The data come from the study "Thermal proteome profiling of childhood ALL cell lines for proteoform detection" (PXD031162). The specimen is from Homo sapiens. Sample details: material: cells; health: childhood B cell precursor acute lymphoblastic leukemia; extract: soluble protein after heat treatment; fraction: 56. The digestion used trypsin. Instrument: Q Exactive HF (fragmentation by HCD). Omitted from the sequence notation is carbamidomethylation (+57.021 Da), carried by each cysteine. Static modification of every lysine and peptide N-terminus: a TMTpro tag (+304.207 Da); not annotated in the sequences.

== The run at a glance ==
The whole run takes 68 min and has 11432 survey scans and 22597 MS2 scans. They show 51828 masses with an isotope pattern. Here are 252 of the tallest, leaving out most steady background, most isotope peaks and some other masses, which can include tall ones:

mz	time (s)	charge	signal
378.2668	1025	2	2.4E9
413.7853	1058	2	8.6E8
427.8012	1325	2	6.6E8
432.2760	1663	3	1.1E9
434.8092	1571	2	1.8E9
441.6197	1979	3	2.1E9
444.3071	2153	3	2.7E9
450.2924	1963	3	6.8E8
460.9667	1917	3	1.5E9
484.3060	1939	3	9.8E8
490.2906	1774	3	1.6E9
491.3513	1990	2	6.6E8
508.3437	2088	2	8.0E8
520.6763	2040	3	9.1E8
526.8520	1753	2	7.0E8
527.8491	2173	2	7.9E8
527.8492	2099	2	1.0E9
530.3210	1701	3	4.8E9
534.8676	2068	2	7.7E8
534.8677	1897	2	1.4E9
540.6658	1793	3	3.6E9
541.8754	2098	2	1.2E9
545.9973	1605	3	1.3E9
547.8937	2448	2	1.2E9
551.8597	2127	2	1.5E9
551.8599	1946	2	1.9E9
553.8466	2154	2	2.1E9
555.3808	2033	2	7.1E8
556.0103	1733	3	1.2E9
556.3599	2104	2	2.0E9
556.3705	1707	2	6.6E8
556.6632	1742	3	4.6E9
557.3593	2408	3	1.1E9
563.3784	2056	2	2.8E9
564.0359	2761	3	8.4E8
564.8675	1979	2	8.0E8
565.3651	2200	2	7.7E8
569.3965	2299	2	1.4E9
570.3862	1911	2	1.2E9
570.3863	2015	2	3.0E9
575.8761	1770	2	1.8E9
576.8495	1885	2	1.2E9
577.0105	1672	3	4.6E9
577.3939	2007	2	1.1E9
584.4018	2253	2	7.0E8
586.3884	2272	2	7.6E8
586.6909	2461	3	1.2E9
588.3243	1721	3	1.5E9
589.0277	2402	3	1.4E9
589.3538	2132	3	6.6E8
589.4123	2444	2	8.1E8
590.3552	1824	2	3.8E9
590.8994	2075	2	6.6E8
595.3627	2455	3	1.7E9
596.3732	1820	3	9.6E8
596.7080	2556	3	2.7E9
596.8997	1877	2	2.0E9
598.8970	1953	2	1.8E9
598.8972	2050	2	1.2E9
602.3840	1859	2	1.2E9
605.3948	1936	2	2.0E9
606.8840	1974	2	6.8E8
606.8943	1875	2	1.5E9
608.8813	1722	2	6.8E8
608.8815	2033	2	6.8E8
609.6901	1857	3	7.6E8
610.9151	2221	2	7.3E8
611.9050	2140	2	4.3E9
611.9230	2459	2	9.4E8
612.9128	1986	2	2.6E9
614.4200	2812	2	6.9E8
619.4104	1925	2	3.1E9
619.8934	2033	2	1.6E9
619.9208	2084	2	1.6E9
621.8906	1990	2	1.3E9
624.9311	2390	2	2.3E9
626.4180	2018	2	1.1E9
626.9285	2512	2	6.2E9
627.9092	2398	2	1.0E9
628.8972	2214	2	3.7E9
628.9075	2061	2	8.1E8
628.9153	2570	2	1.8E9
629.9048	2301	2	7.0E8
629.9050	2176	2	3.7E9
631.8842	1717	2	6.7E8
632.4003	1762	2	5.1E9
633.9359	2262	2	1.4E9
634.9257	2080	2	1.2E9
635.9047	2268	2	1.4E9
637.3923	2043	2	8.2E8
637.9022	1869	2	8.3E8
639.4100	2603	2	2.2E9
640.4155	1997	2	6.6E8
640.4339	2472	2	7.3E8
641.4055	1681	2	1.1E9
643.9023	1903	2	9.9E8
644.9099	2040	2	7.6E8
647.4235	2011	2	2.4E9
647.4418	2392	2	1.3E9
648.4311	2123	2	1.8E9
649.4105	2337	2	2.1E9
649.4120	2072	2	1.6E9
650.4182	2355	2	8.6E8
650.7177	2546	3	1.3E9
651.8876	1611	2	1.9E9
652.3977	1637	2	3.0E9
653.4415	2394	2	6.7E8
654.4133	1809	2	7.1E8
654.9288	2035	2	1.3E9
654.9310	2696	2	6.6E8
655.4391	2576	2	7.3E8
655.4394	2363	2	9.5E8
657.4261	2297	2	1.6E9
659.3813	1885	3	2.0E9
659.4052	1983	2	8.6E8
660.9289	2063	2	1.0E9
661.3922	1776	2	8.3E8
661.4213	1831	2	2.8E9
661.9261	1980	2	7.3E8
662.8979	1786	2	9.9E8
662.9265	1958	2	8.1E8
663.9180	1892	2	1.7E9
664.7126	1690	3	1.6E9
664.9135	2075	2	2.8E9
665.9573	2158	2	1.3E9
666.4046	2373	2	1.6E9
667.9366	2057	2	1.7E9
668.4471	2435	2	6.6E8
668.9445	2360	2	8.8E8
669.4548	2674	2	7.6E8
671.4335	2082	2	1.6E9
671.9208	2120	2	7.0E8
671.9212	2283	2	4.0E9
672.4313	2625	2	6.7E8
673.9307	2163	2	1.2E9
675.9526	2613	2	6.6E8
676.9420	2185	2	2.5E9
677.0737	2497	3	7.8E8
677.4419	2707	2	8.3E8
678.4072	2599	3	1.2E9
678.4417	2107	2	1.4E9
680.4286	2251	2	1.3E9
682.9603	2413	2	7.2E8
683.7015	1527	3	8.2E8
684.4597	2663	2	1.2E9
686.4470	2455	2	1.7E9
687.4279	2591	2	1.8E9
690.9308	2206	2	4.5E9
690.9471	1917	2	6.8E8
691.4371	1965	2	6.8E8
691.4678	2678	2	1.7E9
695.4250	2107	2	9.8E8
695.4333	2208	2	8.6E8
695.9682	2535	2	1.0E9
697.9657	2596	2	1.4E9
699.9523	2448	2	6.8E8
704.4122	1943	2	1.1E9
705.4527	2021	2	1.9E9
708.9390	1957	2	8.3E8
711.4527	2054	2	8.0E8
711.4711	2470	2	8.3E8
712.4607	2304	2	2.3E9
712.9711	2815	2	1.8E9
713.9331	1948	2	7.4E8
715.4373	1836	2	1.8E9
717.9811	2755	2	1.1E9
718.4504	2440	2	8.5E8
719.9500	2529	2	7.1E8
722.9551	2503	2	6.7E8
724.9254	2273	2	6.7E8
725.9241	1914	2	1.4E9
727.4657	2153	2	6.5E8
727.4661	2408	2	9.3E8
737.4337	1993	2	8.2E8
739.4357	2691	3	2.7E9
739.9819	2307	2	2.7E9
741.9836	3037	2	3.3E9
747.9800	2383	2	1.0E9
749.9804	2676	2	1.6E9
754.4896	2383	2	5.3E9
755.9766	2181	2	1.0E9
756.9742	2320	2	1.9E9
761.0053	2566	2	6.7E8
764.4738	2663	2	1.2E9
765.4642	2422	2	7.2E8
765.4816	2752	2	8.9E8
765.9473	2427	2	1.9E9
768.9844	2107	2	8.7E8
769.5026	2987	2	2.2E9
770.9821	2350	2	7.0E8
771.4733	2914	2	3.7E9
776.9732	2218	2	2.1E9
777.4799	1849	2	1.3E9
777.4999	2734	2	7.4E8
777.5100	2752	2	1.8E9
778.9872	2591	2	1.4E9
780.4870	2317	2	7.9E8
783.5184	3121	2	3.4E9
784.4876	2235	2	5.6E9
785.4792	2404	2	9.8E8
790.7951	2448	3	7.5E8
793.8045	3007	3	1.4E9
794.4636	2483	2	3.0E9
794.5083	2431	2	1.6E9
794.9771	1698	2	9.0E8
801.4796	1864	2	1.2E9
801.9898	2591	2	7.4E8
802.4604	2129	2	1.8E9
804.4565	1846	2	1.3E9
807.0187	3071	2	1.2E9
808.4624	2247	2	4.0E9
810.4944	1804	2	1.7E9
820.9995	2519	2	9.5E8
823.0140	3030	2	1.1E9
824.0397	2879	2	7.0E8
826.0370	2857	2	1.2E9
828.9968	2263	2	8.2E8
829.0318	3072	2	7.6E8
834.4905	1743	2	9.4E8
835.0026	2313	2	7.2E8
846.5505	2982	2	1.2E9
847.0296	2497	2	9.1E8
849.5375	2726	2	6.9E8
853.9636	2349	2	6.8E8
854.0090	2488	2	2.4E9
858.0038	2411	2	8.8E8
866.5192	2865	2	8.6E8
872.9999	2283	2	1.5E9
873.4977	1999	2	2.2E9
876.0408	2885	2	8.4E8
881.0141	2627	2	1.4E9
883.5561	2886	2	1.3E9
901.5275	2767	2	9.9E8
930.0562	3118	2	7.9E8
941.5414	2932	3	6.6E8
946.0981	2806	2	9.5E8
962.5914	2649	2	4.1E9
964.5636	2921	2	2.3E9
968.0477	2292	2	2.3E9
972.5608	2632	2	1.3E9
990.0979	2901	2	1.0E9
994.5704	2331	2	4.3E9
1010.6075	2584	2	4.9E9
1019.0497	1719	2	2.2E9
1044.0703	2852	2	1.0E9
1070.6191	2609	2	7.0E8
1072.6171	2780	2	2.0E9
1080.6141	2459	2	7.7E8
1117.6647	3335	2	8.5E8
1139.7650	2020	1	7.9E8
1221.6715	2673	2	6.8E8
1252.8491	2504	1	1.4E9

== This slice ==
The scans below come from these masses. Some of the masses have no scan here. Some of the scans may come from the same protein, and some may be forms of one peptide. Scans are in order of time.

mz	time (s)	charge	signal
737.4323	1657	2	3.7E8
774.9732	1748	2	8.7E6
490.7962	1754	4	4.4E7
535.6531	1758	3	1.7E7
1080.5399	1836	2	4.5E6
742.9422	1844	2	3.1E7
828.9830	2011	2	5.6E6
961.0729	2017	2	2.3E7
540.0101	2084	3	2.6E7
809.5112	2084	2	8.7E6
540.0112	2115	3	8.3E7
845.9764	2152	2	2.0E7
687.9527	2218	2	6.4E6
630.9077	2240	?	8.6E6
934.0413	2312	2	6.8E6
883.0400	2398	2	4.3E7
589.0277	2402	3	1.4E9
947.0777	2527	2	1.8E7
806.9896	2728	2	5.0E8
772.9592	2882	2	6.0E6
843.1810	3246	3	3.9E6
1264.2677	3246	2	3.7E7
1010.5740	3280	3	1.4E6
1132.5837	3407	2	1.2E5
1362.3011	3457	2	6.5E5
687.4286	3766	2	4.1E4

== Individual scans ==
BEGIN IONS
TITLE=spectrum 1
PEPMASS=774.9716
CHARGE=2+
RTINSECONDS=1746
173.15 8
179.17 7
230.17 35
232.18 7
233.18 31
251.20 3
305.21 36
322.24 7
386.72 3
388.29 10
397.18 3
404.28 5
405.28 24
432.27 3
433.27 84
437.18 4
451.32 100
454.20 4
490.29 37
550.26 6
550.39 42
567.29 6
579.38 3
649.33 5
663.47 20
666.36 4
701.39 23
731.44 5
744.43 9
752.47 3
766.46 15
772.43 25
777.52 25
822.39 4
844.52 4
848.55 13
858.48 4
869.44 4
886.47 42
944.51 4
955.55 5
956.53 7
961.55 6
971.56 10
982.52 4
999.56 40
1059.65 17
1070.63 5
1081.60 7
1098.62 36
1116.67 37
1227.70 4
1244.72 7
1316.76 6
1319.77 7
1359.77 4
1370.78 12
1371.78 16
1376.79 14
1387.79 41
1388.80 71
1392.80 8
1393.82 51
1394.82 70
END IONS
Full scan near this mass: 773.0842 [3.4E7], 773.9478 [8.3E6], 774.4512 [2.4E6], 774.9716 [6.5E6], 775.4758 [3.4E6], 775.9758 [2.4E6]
Fragment ions: 451.32 y1 +K; 550.39 y2 +V; 663.47 y3 +L; 777.52 y4 +N; 848.55 y5 +A; 1059.65 y7 +PN; 1116.67 y8 +G; 433.27 b1 +Q; 490.29 b2 +G; 701.39 b4 +PN; 772.43 b5 +A; 886.47 b6 +N; 999.56 b7 +L; 1098.62 b8 +V; 869.44 b6-NH3; 982.52 b7-NH3; 1081.60 b8-NH3; 405.28 a1; 744.43 a5; 858.48 a6; 971.56 a7; 1070.63 a8; 766.46 precursor-NH3(2+); 397.18 int. PNAN; 305.21 tag ion
Top hit: QGPNANLVK
Assignment confidence: secure
From: Cohesin subunit SA-2 (STAG2, Q8N3U4)

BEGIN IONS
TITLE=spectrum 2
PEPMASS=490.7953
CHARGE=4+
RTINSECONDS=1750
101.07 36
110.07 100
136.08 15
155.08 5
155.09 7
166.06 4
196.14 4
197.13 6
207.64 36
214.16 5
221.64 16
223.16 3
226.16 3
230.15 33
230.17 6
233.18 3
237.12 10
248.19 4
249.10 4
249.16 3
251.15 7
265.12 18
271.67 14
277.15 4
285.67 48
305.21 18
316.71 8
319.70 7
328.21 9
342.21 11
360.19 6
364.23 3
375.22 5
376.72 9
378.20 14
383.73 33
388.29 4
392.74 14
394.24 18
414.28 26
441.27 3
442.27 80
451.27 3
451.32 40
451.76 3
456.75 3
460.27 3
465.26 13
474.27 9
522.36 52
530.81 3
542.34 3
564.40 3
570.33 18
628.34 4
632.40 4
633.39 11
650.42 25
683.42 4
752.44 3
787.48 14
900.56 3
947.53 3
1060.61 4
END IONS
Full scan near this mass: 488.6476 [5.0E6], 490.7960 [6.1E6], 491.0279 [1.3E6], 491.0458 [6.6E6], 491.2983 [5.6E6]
Fragment ions: 451.32 y1 +K; 226.16 y1(2+); 522.36 y2 +A; 650.42 y3 +Q; 787.48 y4 +H; 394.24 y4(2+); 900.56 y5 +I; 442.27 b1 +H; 221.64 b1(2+); 570.33 b2 +Q; 285.67 b2(2+); 683.42 b3 +I; 342.21 b3(2+); 392.74 b4(2+) +T; 947.53 b5 +Y; 474.27 b5(2+); 1060.61 b6 +L; 530.81 b6(2+); 632.40 y3-H2O; 633.39 y3-NH3; 277.15 b2-NH3(2+); 383.73 b4-H2O(2+); 465.26 b5-H2O(2+); 414.28 a1; 542.34 a2; 223.16 int. IH-CO; 237.12 int. TY-CO; 251.15 int. IH; 265.12 int. TY; 360.19 int. ITY-H2O; 364.23 int. LIH; 378.20 int. ITY; 101.07 immonium Q; 110.07 immonium H; 136.08 immonium Y; 305.21 tag ion
Top hit: HQITYLIHQAK
Assignment confidence: secure
From: Proline-rich protein PRCC (PRCC, Q92733)

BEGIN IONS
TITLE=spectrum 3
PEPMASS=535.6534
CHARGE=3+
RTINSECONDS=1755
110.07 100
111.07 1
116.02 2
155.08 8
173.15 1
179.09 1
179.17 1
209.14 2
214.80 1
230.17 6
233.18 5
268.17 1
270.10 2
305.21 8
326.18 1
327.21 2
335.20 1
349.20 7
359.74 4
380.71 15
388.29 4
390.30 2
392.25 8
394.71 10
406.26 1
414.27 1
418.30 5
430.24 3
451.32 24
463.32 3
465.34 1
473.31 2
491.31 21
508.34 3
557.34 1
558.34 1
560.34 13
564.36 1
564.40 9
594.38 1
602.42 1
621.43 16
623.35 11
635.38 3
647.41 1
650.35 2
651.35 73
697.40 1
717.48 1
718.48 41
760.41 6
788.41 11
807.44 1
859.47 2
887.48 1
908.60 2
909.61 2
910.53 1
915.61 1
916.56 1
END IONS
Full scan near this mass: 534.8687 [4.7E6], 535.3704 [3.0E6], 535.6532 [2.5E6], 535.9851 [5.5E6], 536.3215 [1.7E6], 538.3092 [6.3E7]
Fragment ions: 451.32 y1 +K; 564.40 y2 +L; 621.43 y3 +G; 718.48 y4 +P; 359.74 y4(2+); 392.25 b1 +S; 491.31 b2 +V; 651.35 b3 +C; 788.41 b4 +H; 394.71 b4(2+); 887.48 b5 +V; 473.31 b2-H2O; 463.32 a2; 623.35 a3; 760.41 a4; 859.47 a5; 155.08 int. PG; 268.17 int. PGL; 110.07 immonium H; 305.21 tag ion
Top hit: SVCHVPGLK
Assignment confidence: secure
From: E3 ubiquitin-protein ligase TRIM21 (TRIM21, P19474)

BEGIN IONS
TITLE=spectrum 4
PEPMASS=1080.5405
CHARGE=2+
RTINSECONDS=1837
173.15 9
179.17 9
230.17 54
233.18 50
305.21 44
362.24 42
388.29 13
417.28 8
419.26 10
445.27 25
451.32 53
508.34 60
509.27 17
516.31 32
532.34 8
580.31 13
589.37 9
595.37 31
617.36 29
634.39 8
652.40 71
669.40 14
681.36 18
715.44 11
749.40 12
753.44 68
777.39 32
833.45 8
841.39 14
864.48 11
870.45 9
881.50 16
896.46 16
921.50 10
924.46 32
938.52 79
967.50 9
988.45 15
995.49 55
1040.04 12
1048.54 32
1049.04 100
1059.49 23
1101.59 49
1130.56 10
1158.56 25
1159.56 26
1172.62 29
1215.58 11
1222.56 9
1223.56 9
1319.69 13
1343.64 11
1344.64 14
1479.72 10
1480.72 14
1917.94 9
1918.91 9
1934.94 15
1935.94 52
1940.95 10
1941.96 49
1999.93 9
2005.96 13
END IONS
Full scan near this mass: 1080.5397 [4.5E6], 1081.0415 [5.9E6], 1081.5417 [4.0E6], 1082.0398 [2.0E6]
Fragment ions: 451.32 y1 +K; 508.34 y2 +G; 595.37 y3 +S; 652.40 y4 +G; 753.44 y5 +T; 881.50 y6 +Q; 938.52 y7 +G; 1101.59 y8 +Y; 1172.62 y9 +A; 1319.69 y10 +F; 1479.72 y11 +C; 362.24 b1 +G; 509.27 b2 +M[Oxidation]; 580.31 b3 +A; 681.36 b4 +T; 841.39 b5 +C; 988.45 b6 +F; 1059.49 b7 +A; 1222.56 b8 +Y; 634.39 y4-H2O; 864.48 y6-NH3; 921.50 y7-NH3; 445.27 b2-CH4SO; 516.31 b3-CH4SO; 617.36 b4-CH4SO; 777.39 b5-CH4SO; 924.46 b6-CH4SO; 995.49 b7-CH4SO; 1158.56 b8-CH4SO; 1215.58 b9-CH4SO; 1343.64 b10-CH4SO; 1048.54 precursor-CH4SO(2+); 305.21 tag ion; 1159.56 b8-CH4SO 13C; 1223.56 b8 13C; 1344.64 b10-CH4SO 13C; 1480.72 y11 13C
Top hit: GM[Oxidation]ATCFAYGQTGSGK
Assignment confidence: secure
From: Kinesin-like protein KIF2A (KIF2A, O00139) (or a close relative)

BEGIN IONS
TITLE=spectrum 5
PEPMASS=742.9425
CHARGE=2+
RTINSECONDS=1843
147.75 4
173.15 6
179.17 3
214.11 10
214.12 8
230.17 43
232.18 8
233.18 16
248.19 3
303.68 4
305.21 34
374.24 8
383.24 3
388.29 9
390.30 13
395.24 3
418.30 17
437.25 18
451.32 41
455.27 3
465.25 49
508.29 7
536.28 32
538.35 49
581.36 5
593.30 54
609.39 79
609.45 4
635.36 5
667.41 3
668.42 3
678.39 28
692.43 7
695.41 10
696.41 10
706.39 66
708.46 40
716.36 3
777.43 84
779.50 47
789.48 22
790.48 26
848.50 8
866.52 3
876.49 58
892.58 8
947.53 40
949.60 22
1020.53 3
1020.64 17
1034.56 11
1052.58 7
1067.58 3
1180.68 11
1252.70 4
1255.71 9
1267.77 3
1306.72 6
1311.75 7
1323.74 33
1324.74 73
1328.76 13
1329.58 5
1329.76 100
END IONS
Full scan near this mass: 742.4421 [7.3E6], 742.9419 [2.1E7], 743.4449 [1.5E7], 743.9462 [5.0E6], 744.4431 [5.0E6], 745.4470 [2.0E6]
Fragment ions: 451.32 y1 +K; 538.35 y2 +S; 609.39 y3 +A; 708.46 y4 +V; 779.50 y5 +A; 892.58 y6 +I; 949.60 y7 +G; 1020.64 y8 +A; 465.25 b1 +C; 536.28 b2 +A; 593.30 b3 +G; 706.39 b4 +I; 777.43 b5 +A; 876.49 b6 +V; 947.53 b7 +A; 1034.56 b8 +S; 437.25 a1; 508.29 a2; 678.39 a4; 848.50 a6; 305.21 tag ion
Top hit: CAGIAVASK
Assignment confidence: secure
From: 3-hydroxyacyl-CoA dehydrogenase type-2 (HSD17B10, Q99714)

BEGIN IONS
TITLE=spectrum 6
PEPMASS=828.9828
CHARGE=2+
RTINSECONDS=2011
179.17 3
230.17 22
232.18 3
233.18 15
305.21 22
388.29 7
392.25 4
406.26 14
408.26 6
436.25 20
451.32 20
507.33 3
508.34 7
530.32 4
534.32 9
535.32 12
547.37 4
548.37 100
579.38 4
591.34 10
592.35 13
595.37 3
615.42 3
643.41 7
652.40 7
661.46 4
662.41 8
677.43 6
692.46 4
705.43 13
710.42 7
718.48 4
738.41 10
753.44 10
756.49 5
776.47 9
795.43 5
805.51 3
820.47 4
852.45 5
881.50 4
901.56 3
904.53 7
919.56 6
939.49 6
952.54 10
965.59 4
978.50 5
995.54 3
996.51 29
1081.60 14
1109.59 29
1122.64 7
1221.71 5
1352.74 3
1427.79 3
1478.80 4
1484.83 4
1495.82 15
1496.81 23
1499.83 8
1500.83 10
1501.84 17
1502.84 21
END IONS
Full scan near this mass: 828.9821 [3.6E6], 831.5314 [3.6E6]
Fragment ions: 451.32 y1 +K; 548.37 y2 +P; 661.46 y3 +I; 718.48 y4 +G; 805.51 y5 +S; 919.56 y7 +GG; 406.26 b1 +T; 534.32 b2 +Q; 591.34 b3 +G; 738.41 b4 +F; 795.43 b5 +G; 852.45 b6 +G; 939.49 b7 +S; 996.51 b8 +G; 1109.59 b9 +I; 978.50 b8-H2O; 710.42 a4; 1081.60 a9; 820.47 precursor-NH3(2+); 305.21 tag ion
Top hit: TQGFGGSGIPK
Assignment confidence: secure
From: Kunitz-type protease inhibitor 1 (SPINT1, O43278)

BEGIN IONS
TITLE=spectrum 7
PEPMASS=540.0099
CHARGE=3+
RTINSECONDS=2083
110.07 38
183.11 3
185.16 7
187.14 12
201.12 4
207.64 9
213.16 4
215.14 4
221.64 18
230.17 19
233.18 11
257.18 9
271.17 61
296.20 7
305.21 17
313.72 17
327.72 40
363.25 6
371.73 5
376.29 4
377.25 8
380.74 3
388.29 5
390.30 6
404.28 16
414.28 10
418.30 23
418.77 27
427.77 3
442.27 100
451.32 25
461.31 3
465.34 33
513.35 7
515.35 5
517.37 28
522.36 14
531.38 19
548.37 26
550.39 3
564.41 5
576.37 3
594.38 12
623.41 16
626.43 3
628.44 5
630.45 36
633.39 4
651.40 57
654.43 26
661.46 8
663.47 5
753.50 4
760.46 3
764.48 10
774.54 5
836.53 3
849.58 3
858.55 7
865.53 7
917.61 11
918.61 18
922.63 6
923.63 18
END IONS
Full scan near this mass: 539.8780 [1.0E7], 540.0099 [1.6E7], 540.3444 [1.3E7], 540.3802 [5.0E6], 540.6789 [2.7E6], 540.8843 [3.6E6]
Fragment ions: 451.32 y1 +K; 594.38 y2 +E[Methyl]; 651.40 y3 +G; 764.48 y4 +L; 865.53 y5 +T; 442.27 b1 +H; 221.64 b1(2+); 271.17 b2(2+) +V; 654.43 b3 +L; 327.72 b3(2+); 753.50 b4 +V; 377.25 b4(2+); 427.77 b5(2+) +T; 576.37 y2-H2O; 633.39 y3-H2O; 836.53 b5-H2O; 418.77 b5-H2O(2+); 414.28 a1; 513.35 a2; 626.43 a3; 183.11 int. VT-H2O; 185.16 int. VL-CO; 187.14 int. TL-CO; 201.12 int. VT; 213.16 int. VL; 215.14 int. TL; 110.07 immonium H; 305.21 tag ion
Top hit: HVLVTLGE[Methyl]K
Assignment confidence: probable
From: Myosin light polypeptide 6 (MYL6, P60660)

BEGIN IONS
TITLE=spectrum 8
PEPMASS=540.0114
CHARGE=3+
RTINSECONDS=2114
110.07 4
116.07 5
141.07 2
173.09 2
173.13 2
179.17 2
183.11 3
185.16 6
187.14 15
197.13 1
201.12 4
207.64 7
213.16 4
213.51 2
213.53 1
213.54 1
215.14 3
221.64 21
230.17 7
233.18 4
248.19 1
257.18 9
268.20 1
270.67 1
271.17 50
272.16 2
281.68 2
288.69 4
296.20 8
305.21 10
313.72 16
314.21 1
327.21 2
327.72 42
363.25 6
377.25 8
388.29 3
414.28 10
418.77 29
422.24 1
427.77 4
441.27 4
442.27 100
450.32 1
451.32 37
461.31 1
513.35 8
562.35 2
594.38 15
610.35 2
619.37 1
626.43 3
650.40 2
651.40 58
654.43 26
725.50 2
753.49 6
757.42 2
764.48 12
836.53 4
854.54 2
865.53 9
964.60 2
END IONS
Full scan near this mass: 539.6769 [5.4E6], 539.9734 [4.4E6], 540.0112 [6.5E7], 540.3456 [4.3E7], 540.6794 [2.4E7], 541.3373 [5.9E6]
Same precursor as scan 7. Shared peaks include that scan's b4, b4(2+), b5(2+), y1, y2, y3, y4 and y5.
Fragment ions: 451.32 y1 +K; 594.38 y2 +E[Methyl]; 651.40 y3 +G; 764.48 y4 +L; 865.53 y5 +T; 964.60 y6 +V; 442.27 b1 +H; 221.64 b1(2+); 271.17 b2(2+) +V; 654.43 b3 +L; 327.72 b3(2+); 753.49 b4 +V; 377.25 b4(2+); 854.54 b5 +T; 427.77 b5(2+); 288.69 y2-H2O(2+); 836.53 b5-H2O; 418.77 b5-H2O(2+); 414.28 a1; 513.35 a2; 626.43 a3; 725.50 a4; 173.13 int. VT-CO; 183.11 int. VT-H2O; 185.16 int. VL-CO; 187.14 int. TL-CO; 197.13 int. TL-H2O; 201.12 int. VT; 213.16 int. VL; 215.14 int. TL; 272.16 int. TLG; 296.20 int. LVT-H2O; 314.21 int. LVT; 110.07 immonium H; 305.21 tag ion
Top hit: HVLVTLGE[Methyl]K
Assignment confidence: probable
From: Myosin light polypeptide 6 (MYL6, P60660)

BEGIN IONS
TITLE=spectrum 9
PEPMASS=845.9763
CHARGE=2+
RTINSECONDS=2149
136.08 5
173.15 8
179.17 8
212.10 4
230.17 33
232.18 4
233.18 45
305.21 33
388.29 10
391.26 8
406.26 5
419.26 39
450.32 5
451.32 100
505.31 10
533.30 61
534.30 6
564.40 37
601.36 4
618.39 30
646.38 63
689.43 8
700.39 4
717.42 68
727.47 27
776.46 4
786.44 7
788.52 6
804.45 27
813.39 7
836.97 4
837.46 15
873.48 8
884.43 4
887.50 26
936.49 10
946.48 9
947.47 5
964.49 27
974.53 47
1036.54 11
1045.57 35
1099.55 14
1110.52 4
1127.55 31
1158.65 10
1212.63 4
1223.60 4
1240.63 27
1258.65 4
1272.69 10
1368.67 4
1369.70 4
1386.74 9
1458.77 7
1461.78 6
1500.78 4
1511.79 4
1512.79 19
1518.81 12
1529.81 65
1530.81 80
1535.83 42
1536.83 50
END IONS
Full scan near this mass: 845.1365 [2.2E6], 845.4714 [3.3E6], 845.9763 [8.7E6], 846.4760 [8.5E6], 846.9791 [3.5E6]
Fragment ions: 451.32 y1 +K; 564.40 y2 +L; 727.47 y3 +Y; 887.50 y4 +C; 974.53 y5 +S; 1045.57 y6 +A; 1158.65 y7 +L; 1272.69 y8 +N; 419.26 b1 +N; 533.30 b2 +N; 646.38 b3 +L; 717.42 b4 +A; 804.45 b5 +S; 964.49 b6 +C; 1127.55 b7 +Y; 1240.63 b8 +L; 700.39 b4-NH3; 786.44 b5-H2O; 946.48 b6-H2O; 947.47 b6-NH3; 1110.52 b7-NH3; 1223.60 b8-NH3; 391.26 a1; 505.31 a2; 618.39 a3; 689.43 a4; 776.46 a5; 936.49 a6; 1099.55 a7; 1212.63 a8; 836.97 precursor-H2O(2+); 837.46 precursor-NH3(2+); 136.08 immonium Y; 305.21 tag ion
Top hit: NNLASCYLK
Assignment confidence: secure
From: Kinesin light chain 2 (KLC2, Q9H0B6) (or a close relative)

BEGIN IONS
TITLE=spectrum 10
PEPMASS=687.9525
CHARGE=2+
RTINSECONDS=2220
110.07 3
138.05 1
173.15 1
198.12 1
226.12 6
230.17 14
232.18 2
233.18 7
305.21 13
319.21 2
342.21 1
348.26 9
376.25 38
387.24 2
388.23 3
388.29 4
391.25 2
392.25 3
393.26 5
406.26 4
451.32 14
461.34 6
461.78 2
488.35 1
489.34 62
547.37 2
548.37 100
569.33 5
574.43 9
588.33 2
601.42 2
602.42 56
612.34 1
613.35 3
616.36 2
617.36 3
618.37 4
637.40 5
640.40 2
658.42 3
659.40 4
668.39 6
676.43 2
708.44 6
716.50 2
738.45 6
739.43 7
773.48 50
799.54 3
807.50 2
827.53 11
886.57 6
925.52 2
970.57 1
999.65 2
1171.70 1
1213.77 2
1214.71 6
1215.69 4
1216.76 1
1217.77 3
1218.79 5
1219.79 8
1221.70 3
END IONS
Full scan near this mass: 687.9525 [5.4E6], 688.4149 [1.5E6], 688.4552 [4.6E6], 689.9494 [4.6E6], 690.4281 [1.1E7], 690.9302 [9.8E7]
Fragment ions: 451.32 y1 +K; 548.37 y2 +P; 676.43 y3 +Q; 773.48 y4 +P; 886.57 y5 +L; 999.65 y6 +L; 376.25 b1 +A; 489.34 b2 +L; 602.42 b3 +L; 827.53 b5 +PQ; 658.42 y3-H2O; 659.40 y3-NH3; 348.26 a1; 461.34 a2; 574.43 a3; 799.54 a5; 198.12 int. PQ-CO; 226.12 int. PQ; 305.21 tag ion
Top hit: ALLPQPK
Assignment confidence: secure
From: Proline-rich protein PRCC (PRCC, Q92733)

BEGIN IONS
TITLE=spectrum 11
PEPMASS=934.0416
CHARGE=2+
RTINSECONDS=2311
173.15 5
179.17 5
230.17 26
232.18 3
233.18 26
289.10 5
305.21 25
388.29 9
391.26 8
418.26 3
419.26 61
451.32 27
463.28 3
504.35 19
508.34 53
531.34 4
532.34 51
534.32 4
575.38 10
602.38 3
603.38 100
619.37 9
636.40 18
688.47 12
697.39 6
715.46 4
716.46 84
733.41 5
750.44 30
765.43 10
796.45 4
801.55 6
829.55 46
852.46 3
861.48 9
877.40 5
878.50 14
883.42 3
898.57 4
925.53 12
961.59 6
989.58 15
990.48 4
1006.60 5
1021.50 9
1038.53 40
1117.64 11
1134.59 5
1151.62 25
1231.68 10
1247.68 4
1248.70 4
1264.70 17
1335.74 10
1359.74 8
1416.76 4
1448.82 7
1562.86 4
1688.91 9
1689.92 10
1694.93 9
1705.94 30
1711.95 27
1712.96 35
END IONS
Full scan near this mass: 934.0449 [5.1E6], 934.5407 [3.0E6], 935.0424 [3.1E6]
Fragment ions: 451.32 y1 +K; 508.34 y2 +G; 636.40 y3 +Q; 750.44 y4 +N; 878.50 y5 +Q; 1038.53 y6 +C; 1151.62 y7 +L; 1264.70 y8 +L; 1335.74 y9 +A; 1448.82 y10 +L; 419.26 b1 +N; 532.34 b2 +L; 603.38 b3 +A; 716.46 b4 +L; 829.55 b5 +L; 989.58 b6 +C; 1117.64 b7 +Q; 1231.68 b8 +N; 1359.74 b9 +Q; 1416.76 b10 +G; 619.37 y3-NH3; 733.41 y4-NH3; 861.48 y5-NH3; 1021.50 y6-NH3; 1134.59 y7-NH3; 1247.68 y8-NH3; 391.26 a1; 504.35 a2; 575.38 a3; 688.47 a4; 801.55 a5; 961.59 a6; 925.53 precursor-NH3(2+); 289.10 int. CQ; 305.21 tag ion
Top hit: NLALLCQNQGK
Assignment confidence: secure
From: Kinesin light chain 2 (KLC2, Q9H0B6) (or a close relative)

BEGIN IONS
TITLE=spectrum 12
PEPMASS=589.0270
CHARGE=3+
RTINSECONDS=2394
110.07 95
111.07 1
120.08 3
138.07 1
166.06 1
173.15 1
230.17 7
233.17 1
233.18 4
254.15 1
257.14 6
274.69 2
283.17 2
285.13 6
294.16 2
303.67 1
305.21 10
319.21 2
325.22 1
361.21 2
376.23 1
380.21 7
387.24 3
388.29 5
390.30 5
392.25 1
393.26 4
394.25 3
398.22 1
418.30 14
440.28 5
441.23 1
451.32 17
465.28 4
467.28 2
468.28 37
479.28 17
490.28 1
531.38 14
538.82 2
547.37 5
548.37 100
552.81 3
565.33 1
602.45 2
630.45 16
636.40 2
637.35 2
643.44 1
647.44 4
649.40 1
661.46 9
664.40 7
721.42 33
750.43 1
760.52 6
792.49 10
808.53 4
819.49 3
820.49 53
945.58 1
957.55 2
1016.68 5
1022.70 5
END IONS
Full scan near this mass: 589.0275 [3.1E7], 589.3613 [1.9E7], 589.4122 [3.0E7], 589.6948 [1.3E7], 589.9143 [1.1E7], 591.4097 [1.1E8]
Fragment ions: 451.32 y1 +K; 548.37 y2 +P; 274.69 y2(2+); 661.46 y3 +L; 808.53 y4 +F; 945.58 y5 +H; 649.40 y9(2+); 468.28 b1 +Y; 565.33 b2 +P; 664.40 b3 +V; 721.42 b4 +G; 820.49 b5 +V; 957.55 b6 +H; 479.28 b6(2+); 552.81 b7(2+) +F; 643.44 y3-H2O; 440.28 a1; 636.40 a3; 792.49 a5; 254.15 int. PVG; 257.14 int. HF-CO; 285.13 int. HF; 294.16 int. GVH; 398.22 int. HFL; 441.23 int. GVHF; 490.28 int. PVGVH; 637.35 int. PVGVHF; 110.07 immonium H; 120.08 immonium F; 305.21 tag ion
Top hit: YPVGVHFLPK
Assignment confidence: secure
From: Adenosylhomocysteinase (AHCY, P23526)

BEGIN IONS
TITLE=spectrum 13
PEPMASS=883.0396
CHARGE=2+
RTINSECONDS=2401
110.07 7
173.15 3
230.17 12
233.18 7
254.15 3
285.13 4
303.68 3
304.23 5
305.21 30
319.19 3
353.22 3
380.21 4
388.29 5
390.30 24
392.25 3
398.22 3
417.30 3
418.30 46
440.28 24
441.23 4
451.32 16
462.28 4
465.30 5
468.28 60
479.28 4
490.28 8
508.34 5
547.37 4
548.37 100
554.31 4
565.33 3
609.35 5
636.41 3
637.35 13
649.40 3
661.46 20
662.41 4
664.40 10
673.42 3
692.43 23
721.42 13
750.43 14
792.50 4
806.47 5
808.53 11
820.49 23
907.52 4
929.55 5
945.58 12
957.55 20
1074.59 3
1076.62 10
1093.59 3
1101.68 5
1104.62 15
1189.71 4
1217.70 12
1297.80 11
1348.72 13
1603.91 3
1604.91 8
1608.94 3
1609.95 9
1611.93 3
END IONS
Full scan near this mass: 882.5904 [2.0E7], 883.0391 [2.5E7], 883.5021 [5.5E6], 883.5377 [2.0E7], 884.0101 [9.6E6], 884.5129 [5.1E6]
The same neutral mass as scan 12, in a different charge state and at about the same time. The peaks in common include that scan's b6, b6(2+), y1, y2, y3, y4, y5 and y9(2+).
Fragment ions: 451.32 y1 +K; 548.37 y2 +P; 661.46 y3 +L; 808.53 y4 +F; 945.58 y5 +H; 1101.68 y7 +GV; 1297.80 y9 +PV; 649.40 y9(2+); 468.28 b1 +Y; 565.33 b2 +P; 664.40 b3 +V; 721.42 b4 +G; 820.49 b5 +V; 957.55 b6 +H; 479.28 b6(2+); 1104.62 b7 +F; 1217.70 b8 +L; 609.35 b8(2+); 440.28 a1; 636.41 a3; 792.50 a5; 929.55 a6; 1076.62 a7; 254.15 int. PVG; 285.13 int. HF; 353.22 int. PVGV; 398.22 int. HFL; 441.23 int. GVHF; 490.28 int. PVGVH; 637.35 int. PVGVHF; 110.07 immonium H; 305.21 tag ion
Top hit: YPVGVHFLPK
Assignment confidence: secure
From: Adenosylhomocysteinase (AHCY, P23526)
Likely also present: IPASWTNPSGK [z=2] - 508.34 y2; 673.42 b4; 692.43 y4; 806.47 y5; 907.52 y6; 1074.59 b7; 1093.59 y7; 1348.72 y10

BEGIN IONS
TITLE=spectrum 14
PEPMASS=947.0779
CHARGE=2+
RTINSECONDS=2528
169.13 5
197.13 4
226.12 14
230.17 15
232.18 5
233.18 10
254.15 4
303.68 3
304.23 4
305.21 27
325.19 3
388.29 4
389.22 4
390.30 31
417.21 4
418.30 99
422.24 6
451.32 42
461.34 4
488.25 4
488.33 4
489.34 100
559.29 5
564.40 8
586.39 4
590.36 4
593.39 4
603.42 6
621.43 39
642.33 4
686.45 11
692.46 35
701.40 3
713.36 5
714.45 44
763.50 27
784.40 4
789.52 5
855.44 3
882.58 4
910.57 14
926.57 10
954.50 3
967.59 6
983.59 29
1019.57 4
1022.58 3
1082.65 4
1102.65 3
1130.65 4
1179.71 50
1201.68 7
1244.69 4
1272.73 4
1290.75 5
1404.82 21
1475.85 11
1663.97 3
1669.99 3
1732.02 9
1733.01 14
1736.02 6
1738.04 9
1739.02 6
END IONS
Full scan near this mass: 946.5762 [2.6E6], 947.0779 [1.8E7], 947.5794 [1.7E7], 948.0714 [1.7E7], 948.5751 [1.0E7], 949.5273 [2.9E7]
Fragment ions: 451.32 y1 +K; 564.40 y2 +L; 621.43 y3 +G; 692.46 y4 +A; 763.50 y5 +A; 926.57 y6 +Y; 983.59 y7 +G; 1082.65 y8 +V; 1179.71 y9 +P; 590.36 y9(2+); 1404.82 y11 +PQ; 1475.85 y12 +A; 418.30 b1 +I; 489.34 b2 +A; 586.39 b3 +P; 714.45 b4 +Q; 910.57 b6 +PV; 967.59 b7 +G; 1130.65 b8 +Y; 1201.68 b9 +A; 1272.73 b10 +A; 603.42 y3-H2O; 1290.75 y10-NH3; 390.30 a1; 461.34 a2; 686.45 a4; 882.58 a6; 1102.65 a8; 169.13 int. PV-CO; 197.13 int. PV; 226.12 int. PQ; 254.15 int. PVG; 325.19 int. QPV; 417.21 int. PVGY; 422.24 int. PQPV; 488.25 int. PVGYA; 559.29 int. PVGYAA; 642.33 int. PQPVGY; 305.21 tag ion
Top hit: IAPQPVGYAAGLK
Assignment confidence: secure
From: Protein PRRC1 (PRRC1, Q96M27)

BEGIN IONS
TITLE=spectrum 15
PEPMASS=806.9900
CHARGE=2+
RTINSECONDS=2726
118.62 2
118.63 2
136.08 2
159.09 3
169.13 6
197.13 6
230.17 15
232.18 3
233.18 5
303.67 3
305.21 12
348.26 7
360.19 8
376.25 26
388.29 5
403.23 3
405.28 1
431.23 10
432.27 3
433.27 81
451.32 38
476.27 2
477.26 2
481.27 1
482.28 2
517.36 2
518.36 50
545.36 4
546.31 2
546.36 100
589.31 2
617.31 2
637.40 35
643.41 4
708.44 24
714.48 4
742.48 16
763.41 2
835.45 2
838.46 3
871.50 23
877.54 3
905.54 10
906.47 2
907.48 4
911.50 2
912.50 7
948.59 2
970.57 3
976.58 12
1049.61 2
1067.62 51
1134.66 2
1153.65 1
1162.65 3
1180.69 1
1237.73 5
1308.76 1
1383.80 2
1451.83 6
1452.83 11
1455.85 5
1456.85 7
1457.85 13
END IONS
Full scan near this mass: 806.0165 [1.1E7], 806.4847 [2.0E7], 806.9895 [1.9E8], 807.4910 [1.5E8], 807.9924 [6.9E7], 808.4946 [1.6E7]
Fragment ions: 451.32 y1 +K; 637.40 y2 +W; 708.44 y3 +A; 871.50 y4 +Y; 970.57 y5 +V; 1067.62 y6 +P; 1237.73 y8 +GI; 376.25 b1 +A; 433.27 b2 +G; 546.36 b3 +I; 643.41 b4 +P; 742.48 b5 +V; 905.54 b6 +Y; 976.58 b7 +A; 1162.65 b8 +W; 348.26 a1; 405.28 a2; 518.36 a3; 714.48 a5; 877.54 a6; 948.59 a7; 1134.66 a8; 169.13 int. PV-CO; 197.13 int. PV; 360.19 int. PVY; 431.23 int. PVYA; 617.31 int. PVYAW; 136.08 immonium Y; 159.09 immonium W; 305.21 tag ion
Top hit: AGIPVYAWK
Assignment confidence: secure
From: Adenosylhomocysteinase (AHCY, P23526)

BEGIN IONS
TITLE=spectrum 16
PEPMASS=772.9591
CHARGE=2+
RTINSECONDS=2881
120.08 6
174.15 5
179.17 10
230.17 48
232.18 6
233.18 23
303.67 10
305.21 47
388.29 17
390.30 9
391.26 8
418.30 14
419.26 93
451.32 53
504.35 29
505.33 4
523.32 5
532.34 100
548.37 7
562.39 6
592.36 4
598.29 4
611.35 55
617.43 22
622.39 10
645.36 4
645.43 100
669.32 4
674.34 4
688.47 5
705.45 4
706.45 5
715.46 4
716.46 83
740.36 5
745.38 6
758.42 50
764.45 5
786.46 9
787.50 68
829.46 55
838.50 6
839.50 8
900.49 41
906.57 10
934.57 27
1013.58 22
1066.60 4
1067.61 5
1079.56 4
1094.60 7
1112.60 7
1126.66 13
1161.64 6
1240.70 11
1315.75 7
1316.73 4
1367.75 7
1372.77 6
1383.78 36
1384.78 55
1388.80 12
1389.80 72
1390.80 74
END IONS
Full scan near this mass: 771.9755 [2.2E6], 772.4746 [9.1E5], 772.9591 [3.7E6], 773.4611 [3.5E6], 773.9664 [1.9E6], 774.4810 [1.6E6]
Fragment ions: 451.32 y1 +K; 611.35 y2 +C; 758.42 y3 +F; 829.46 y4 +A; 900.49 y5 +A; 1013.58 y6 +L; 1126.66 y7 +L; 419.26 b1 +N; 532.34 b2 +L; 645.43 b3 +L; 716.46 b4 +A; 787.50 b5 +A; 934.57 b6 +F; 1094.60 b7 +C; 391.26 a1; 504.35 a2; 617.43 a3; 688.47 a4; 906.57 a6; 1066.60 a7; 764.45 precursor-NH3(2+); 120.08 immonium F; 305.21 tag ion; 1067.61 a7 13C
Top hit: NLLAAFCK
Assignment confidence: secure
From: Cohesin subunit SA-2 (STAG2, Q8N3U4)

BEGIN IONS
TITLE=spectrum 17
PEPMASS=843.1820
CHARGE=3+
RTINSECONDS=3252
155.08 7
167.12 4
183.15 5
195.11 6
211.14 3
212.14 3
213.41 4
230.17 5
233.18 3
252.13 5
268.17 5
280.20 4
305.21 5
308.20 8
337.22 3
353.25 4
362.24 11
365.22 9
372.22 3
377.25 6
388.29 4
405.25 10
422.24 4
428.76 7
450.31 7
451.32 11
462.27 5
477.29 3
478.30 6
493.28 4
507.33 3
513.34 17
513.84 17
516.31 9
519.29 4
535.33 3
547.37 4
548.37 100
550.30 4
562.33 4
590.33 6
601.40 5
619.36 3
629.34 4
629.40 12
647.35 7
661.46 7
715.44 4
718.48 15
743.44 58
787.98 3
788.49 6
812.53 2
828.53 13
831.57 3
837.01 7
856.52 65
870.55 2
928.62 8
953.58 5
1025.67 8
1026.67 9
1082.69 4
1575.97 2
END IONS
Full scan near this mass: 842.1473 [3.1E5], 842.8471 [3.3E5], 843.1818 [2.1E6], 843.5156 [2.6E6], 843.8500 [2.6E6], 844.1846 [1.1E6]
Fragment ions: 451.32 y1 +K; 548.37 y2 +P; 661.46 y3 +L; 718.48 y4 +G; 831.57 y5 +L; 928.62 y6 +P; 1025.67 y7 +P; 513.34 y7(2+); 1082.69 y8 +G; 787.98 y14(2+); 362.24 b1 +G; 516.31 b3 +PG; 629.40 b4 +L; 743.44 b5 +N; 856.52 b6 +L; 953.58 b7 +P; 601.40 a4; 715.44 a5; 828.53 a6; 155.08 int. PG; 167.12 int. PP-CO; 183.15 int. LP-CO; 195.11 int. PP; 211.14 int. LP; 252.13 int. GPP; 268.17 int. PGL; 308.20 int. LPP; 365.22 int. PPIG; 405.25 int. LPPP; 422.24 int. NLPP; 462.27 int. PPPIG; 478.30 int. PPLGL; 493.28 int. PPIGGA; 519.29 int. PPPIGG; 305.21 tag ion; 513.84 y7(2+) 13C; 788.49 y14(2+) 13C; 1026.67 y7 13C
Top hit: GPGLNLPPPIGGAGPPLGLPK
Assignment confidence: secure
From: Proline-rich protein PRCC (PRCC, Q92733)

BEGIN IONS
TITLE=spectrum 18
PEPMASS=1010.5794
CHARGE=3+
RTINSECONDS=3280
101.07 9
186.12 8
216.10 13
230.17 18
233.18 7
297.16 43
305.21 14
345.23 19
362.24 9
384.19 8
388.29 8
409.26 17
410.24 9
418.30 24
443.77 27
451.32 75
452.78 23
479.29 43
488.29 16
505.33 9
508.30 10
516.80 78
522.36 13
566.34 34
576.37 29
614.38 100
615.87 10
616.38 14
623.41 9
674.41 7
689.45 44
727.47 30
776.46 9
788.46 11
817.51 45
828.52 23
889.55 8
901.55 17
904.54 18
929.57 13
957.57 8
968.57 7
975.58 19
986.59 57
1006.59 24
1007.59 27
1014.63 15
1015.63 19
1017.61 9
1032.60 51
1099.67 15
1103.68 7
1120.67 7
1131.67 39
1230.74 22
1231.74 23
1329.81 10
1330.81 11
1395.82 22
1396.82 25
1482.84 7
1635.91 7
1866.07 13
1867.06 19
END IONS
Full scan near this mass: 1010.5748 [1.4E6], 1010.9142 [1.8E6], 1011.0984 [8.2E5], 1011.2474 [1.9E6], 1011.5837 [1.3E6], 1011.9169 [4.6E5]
Fragment ions: 451.32 y1 +K; 614.38 y2 +Y; 727.47 y3 +I; 828.52 y4 +T; 929.57 y5 +T; 986.59 y6 +G; 1099.67 y7 +L; 1395.82 y10 +PAQ; 1482.84 y11 +S; 418.30 b1 +I; 505.33 b2 +S; 576.37 b3 +A; 689.45 b4 +L; 817.51 b5 +Q; 904.54 b6 +S; 975.58 b7 +A; 1032.60 b8 +G; 1131.67 b9 +V; 1230.74 b10 +V; 1329.81 b11 +V; 968.57 y6-H2O; 957.57 b7-H2O; 1103.68 a9; 216.10 int. QS; 297.16 int. PAQ; 384.19 int. SPAQ; 410.24 int. PAQL; 101.07 immonium Q; 305.21 tag ion; 1231.74 b10 13C; 1330.81 b11 13C; 1396.82 y10 13C
Top hit: ISALQSAGVVVSMSPAQLGTTIYK
Assignment confidence: secure
From: Succinate--CoA ligase [ADP/GDP-forming] subunit alpha, mitochondrial (SUCLG1, P53597)
Likely also present: GFGPLLQFAYTAK [z=2] - 522.36 y2; 623.41 y3; 776.46 b5; 889.55 b6; 1017.61 b7

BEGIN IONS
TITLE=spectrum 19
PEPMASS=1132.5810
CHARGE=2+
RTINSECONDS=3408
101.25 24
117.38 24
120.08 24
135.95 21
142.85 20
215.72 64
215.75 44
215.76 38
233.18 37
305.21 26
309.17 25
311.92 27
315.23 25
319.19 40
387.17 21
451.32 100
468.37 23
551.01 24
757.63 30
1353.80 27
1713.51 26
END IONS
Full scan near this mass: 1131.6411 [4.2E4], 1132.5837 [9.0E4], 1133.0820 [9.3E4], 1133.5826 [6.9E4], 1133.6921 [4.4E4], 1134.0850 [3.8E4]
Fragment ions: none made
Top hit: unknown

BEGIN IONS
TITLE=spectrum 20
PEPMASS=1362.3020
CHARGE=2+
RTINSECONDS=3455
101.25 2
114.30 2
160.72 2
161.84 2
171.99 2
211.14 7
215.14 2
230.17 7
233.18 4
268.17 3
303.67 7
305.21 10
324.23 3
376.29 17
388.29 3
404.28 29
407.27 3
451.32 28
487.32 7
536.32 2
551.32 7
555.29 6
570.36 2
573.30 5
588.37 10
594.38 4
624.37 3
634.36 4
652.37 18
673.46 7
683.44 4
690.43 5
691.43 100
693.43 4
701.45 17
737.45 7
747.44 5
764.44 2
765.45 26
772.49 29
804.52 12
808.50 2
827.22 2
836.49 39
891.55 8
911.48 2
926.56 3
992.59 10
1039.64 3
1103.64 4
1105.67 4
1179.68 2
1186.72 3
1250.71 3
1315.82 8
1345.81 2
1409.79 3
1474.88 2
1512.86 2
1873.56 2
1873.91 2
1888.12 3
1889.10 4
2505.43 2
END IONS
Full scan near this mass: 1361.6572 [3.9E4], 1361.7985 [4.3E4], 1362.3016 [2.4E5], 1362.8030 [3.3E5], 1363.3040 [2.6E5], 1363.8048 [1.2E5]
Fragment ions: 451.32 y1 +K; 594.38 y2 +E[Methyl]; 691.43 y3 +P; 804.52 y4 +L; 891.55 y5 +S; 992.59 y6 +T; 1105.67 y7 +L; 1315.82 y9 +PL; 737.45 y11(2+) +GT; 1888.12 y15; 404.28 b1 +V; 551.32 b2 +M[Oxidation]; 652.37 b3 +T; 765.45 b4 +I; 836.49 b5 +A; 1103.64 b8 +PGL; 1250.71 b9 +F; 487.32 b2-CH4SO; 588.37 b3-CH4SO; 634.36 b3-H2O; 701.45 b4-CH4SO; 747.44 b4-H2O; 772.49 b5-CH4SO; 926.56 b7-CH4SO; 1039.64 b8-CH4SO; 1186.72 b9-CH4SO; 376.29 a1; 624.37 a3; 808.50 a5; 211.14 int. PL; 215.14 int. TI; 268.17 int. PGL; 324.23 int. PLL; 573.30 int. PGLFGT; 305.21 tag ion
Top hit: VM[Oxidation]TIAPGLFGTPLLTSLPE[Methyl]K
Assignment confidence: probable
From: 3-hydroxyacyl-CoA dehydrogenase type-2 (HSD17B10, Q99714)

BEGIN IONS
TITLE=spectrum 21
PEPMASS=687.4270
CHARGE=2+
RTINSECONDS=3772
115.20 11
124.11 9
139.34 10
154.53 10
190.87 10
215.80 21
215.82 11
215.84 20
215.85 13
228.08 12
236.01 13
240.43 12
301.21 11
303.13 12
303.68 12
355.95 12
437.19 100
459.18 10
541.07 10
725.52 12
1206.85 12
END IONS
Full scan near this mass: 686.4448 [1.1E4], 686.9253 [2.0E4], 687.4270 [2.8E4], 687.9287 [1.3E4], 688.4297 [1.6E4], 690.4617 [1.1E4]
Fragment ions: none made
Top hit: none found

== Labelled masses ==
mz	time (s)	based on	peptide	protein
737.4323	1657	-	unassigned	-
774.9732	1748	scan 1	QGPNANLVK	STAG2
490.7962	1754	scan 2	HQITYLIHQAK	PRCC
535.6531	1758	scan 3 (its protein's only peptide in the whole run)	SVCHVPGLK	TRIM21 (rests on one peptide)
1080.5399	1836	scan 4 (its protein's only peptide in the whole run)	GM[Oxidation]ATCFAYGQTGSGK	KIF2A (or a close relative) (rests on one peptide)
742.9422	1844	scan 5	CAGIAVASK	HSD17B10
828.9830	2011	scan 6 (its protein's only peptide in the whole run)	TQGFGGSGIPK	SPINT1 (rests on one peptide)
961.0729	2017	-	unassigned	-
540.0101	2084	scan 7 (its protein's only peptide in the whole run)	HVLVTLGE[Methyl]K	MYL6 (rests on one peptide)
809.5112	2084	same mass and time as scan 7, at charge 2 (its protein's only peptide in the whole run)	HVLVTLGE[Methyl]K	MYL6 (rests on one peptide)
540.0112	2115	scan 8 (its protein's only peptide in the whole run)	HVLVTLGE[Methyl]K	MYL6 (rests on one peptide)
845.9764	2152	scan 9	NNLASCYLK	KLC2 (or a close relative)
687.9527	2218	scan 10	ALLPQPK	PRCC
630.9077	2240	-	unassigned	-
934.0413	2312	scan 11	NLALLCQNQGK	KLC2 (or a close relative)
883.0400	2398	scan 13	YPVGVHFLPK	AHCY
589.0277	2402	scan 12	YPVGVHFLPK	AHCY
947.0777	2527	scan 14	IAPQPVGYAAGLK	PRRC1
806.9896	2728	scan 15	AGIPVYAWK	AHCY
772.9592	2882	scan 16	NLLAAFCK	STAG2
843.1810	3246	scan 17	GPGLNLPPPIGGAGPPLGLPK	PRCC
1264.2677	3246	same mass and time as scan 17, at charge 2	GPGLNLPPPIGGAGPPLGLPK	PRCC
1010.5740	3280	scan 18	ISALQSAGVVVSMSPAQLGTTIYK	SUCLG1
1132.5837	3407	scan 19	unassigned	-
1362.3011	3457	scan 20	VM[Oxidation]TIAPGLFGTPLLTSLPE[Methyl]K	HSD17B10
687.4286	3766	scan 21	unassigned	-

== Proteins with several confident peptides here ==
- Scans 1 and 16: 2 peptides of Cohesin subunit SA-2 (STAG2, Q8N3U4). These scans cover residues 454-462 and 863-870 of its 1231 residues.
- Scans 2, 10 and 17: 3 peptides of Proline-rich protein PRCC (PRCC, Q92733). These scans cover residues 117-137, 182-188 and 455-465 of its 491 residues.
- Scans 5 and 20: 2 peptides of 3-hydroxyacyl-CoA dehydrogenase type-2 (HSD17B10, Q99714). These scans cover residues 91-99 and 193-212 of its 261 residues.
- Scans 9 and 11: 2 peptides of Kinesin light chain 2 (KLC2, Q9H0B6). These scans cover residues 329-339 and 370-378 of its 622 residues. Each could also come from a close relative.
- Scans 12, 13 and 15: 2 peptides of Adenosylhomocysteinase (AHCY, P23526). These scans cover residues 95-103 and 379-388 of its 432 residues.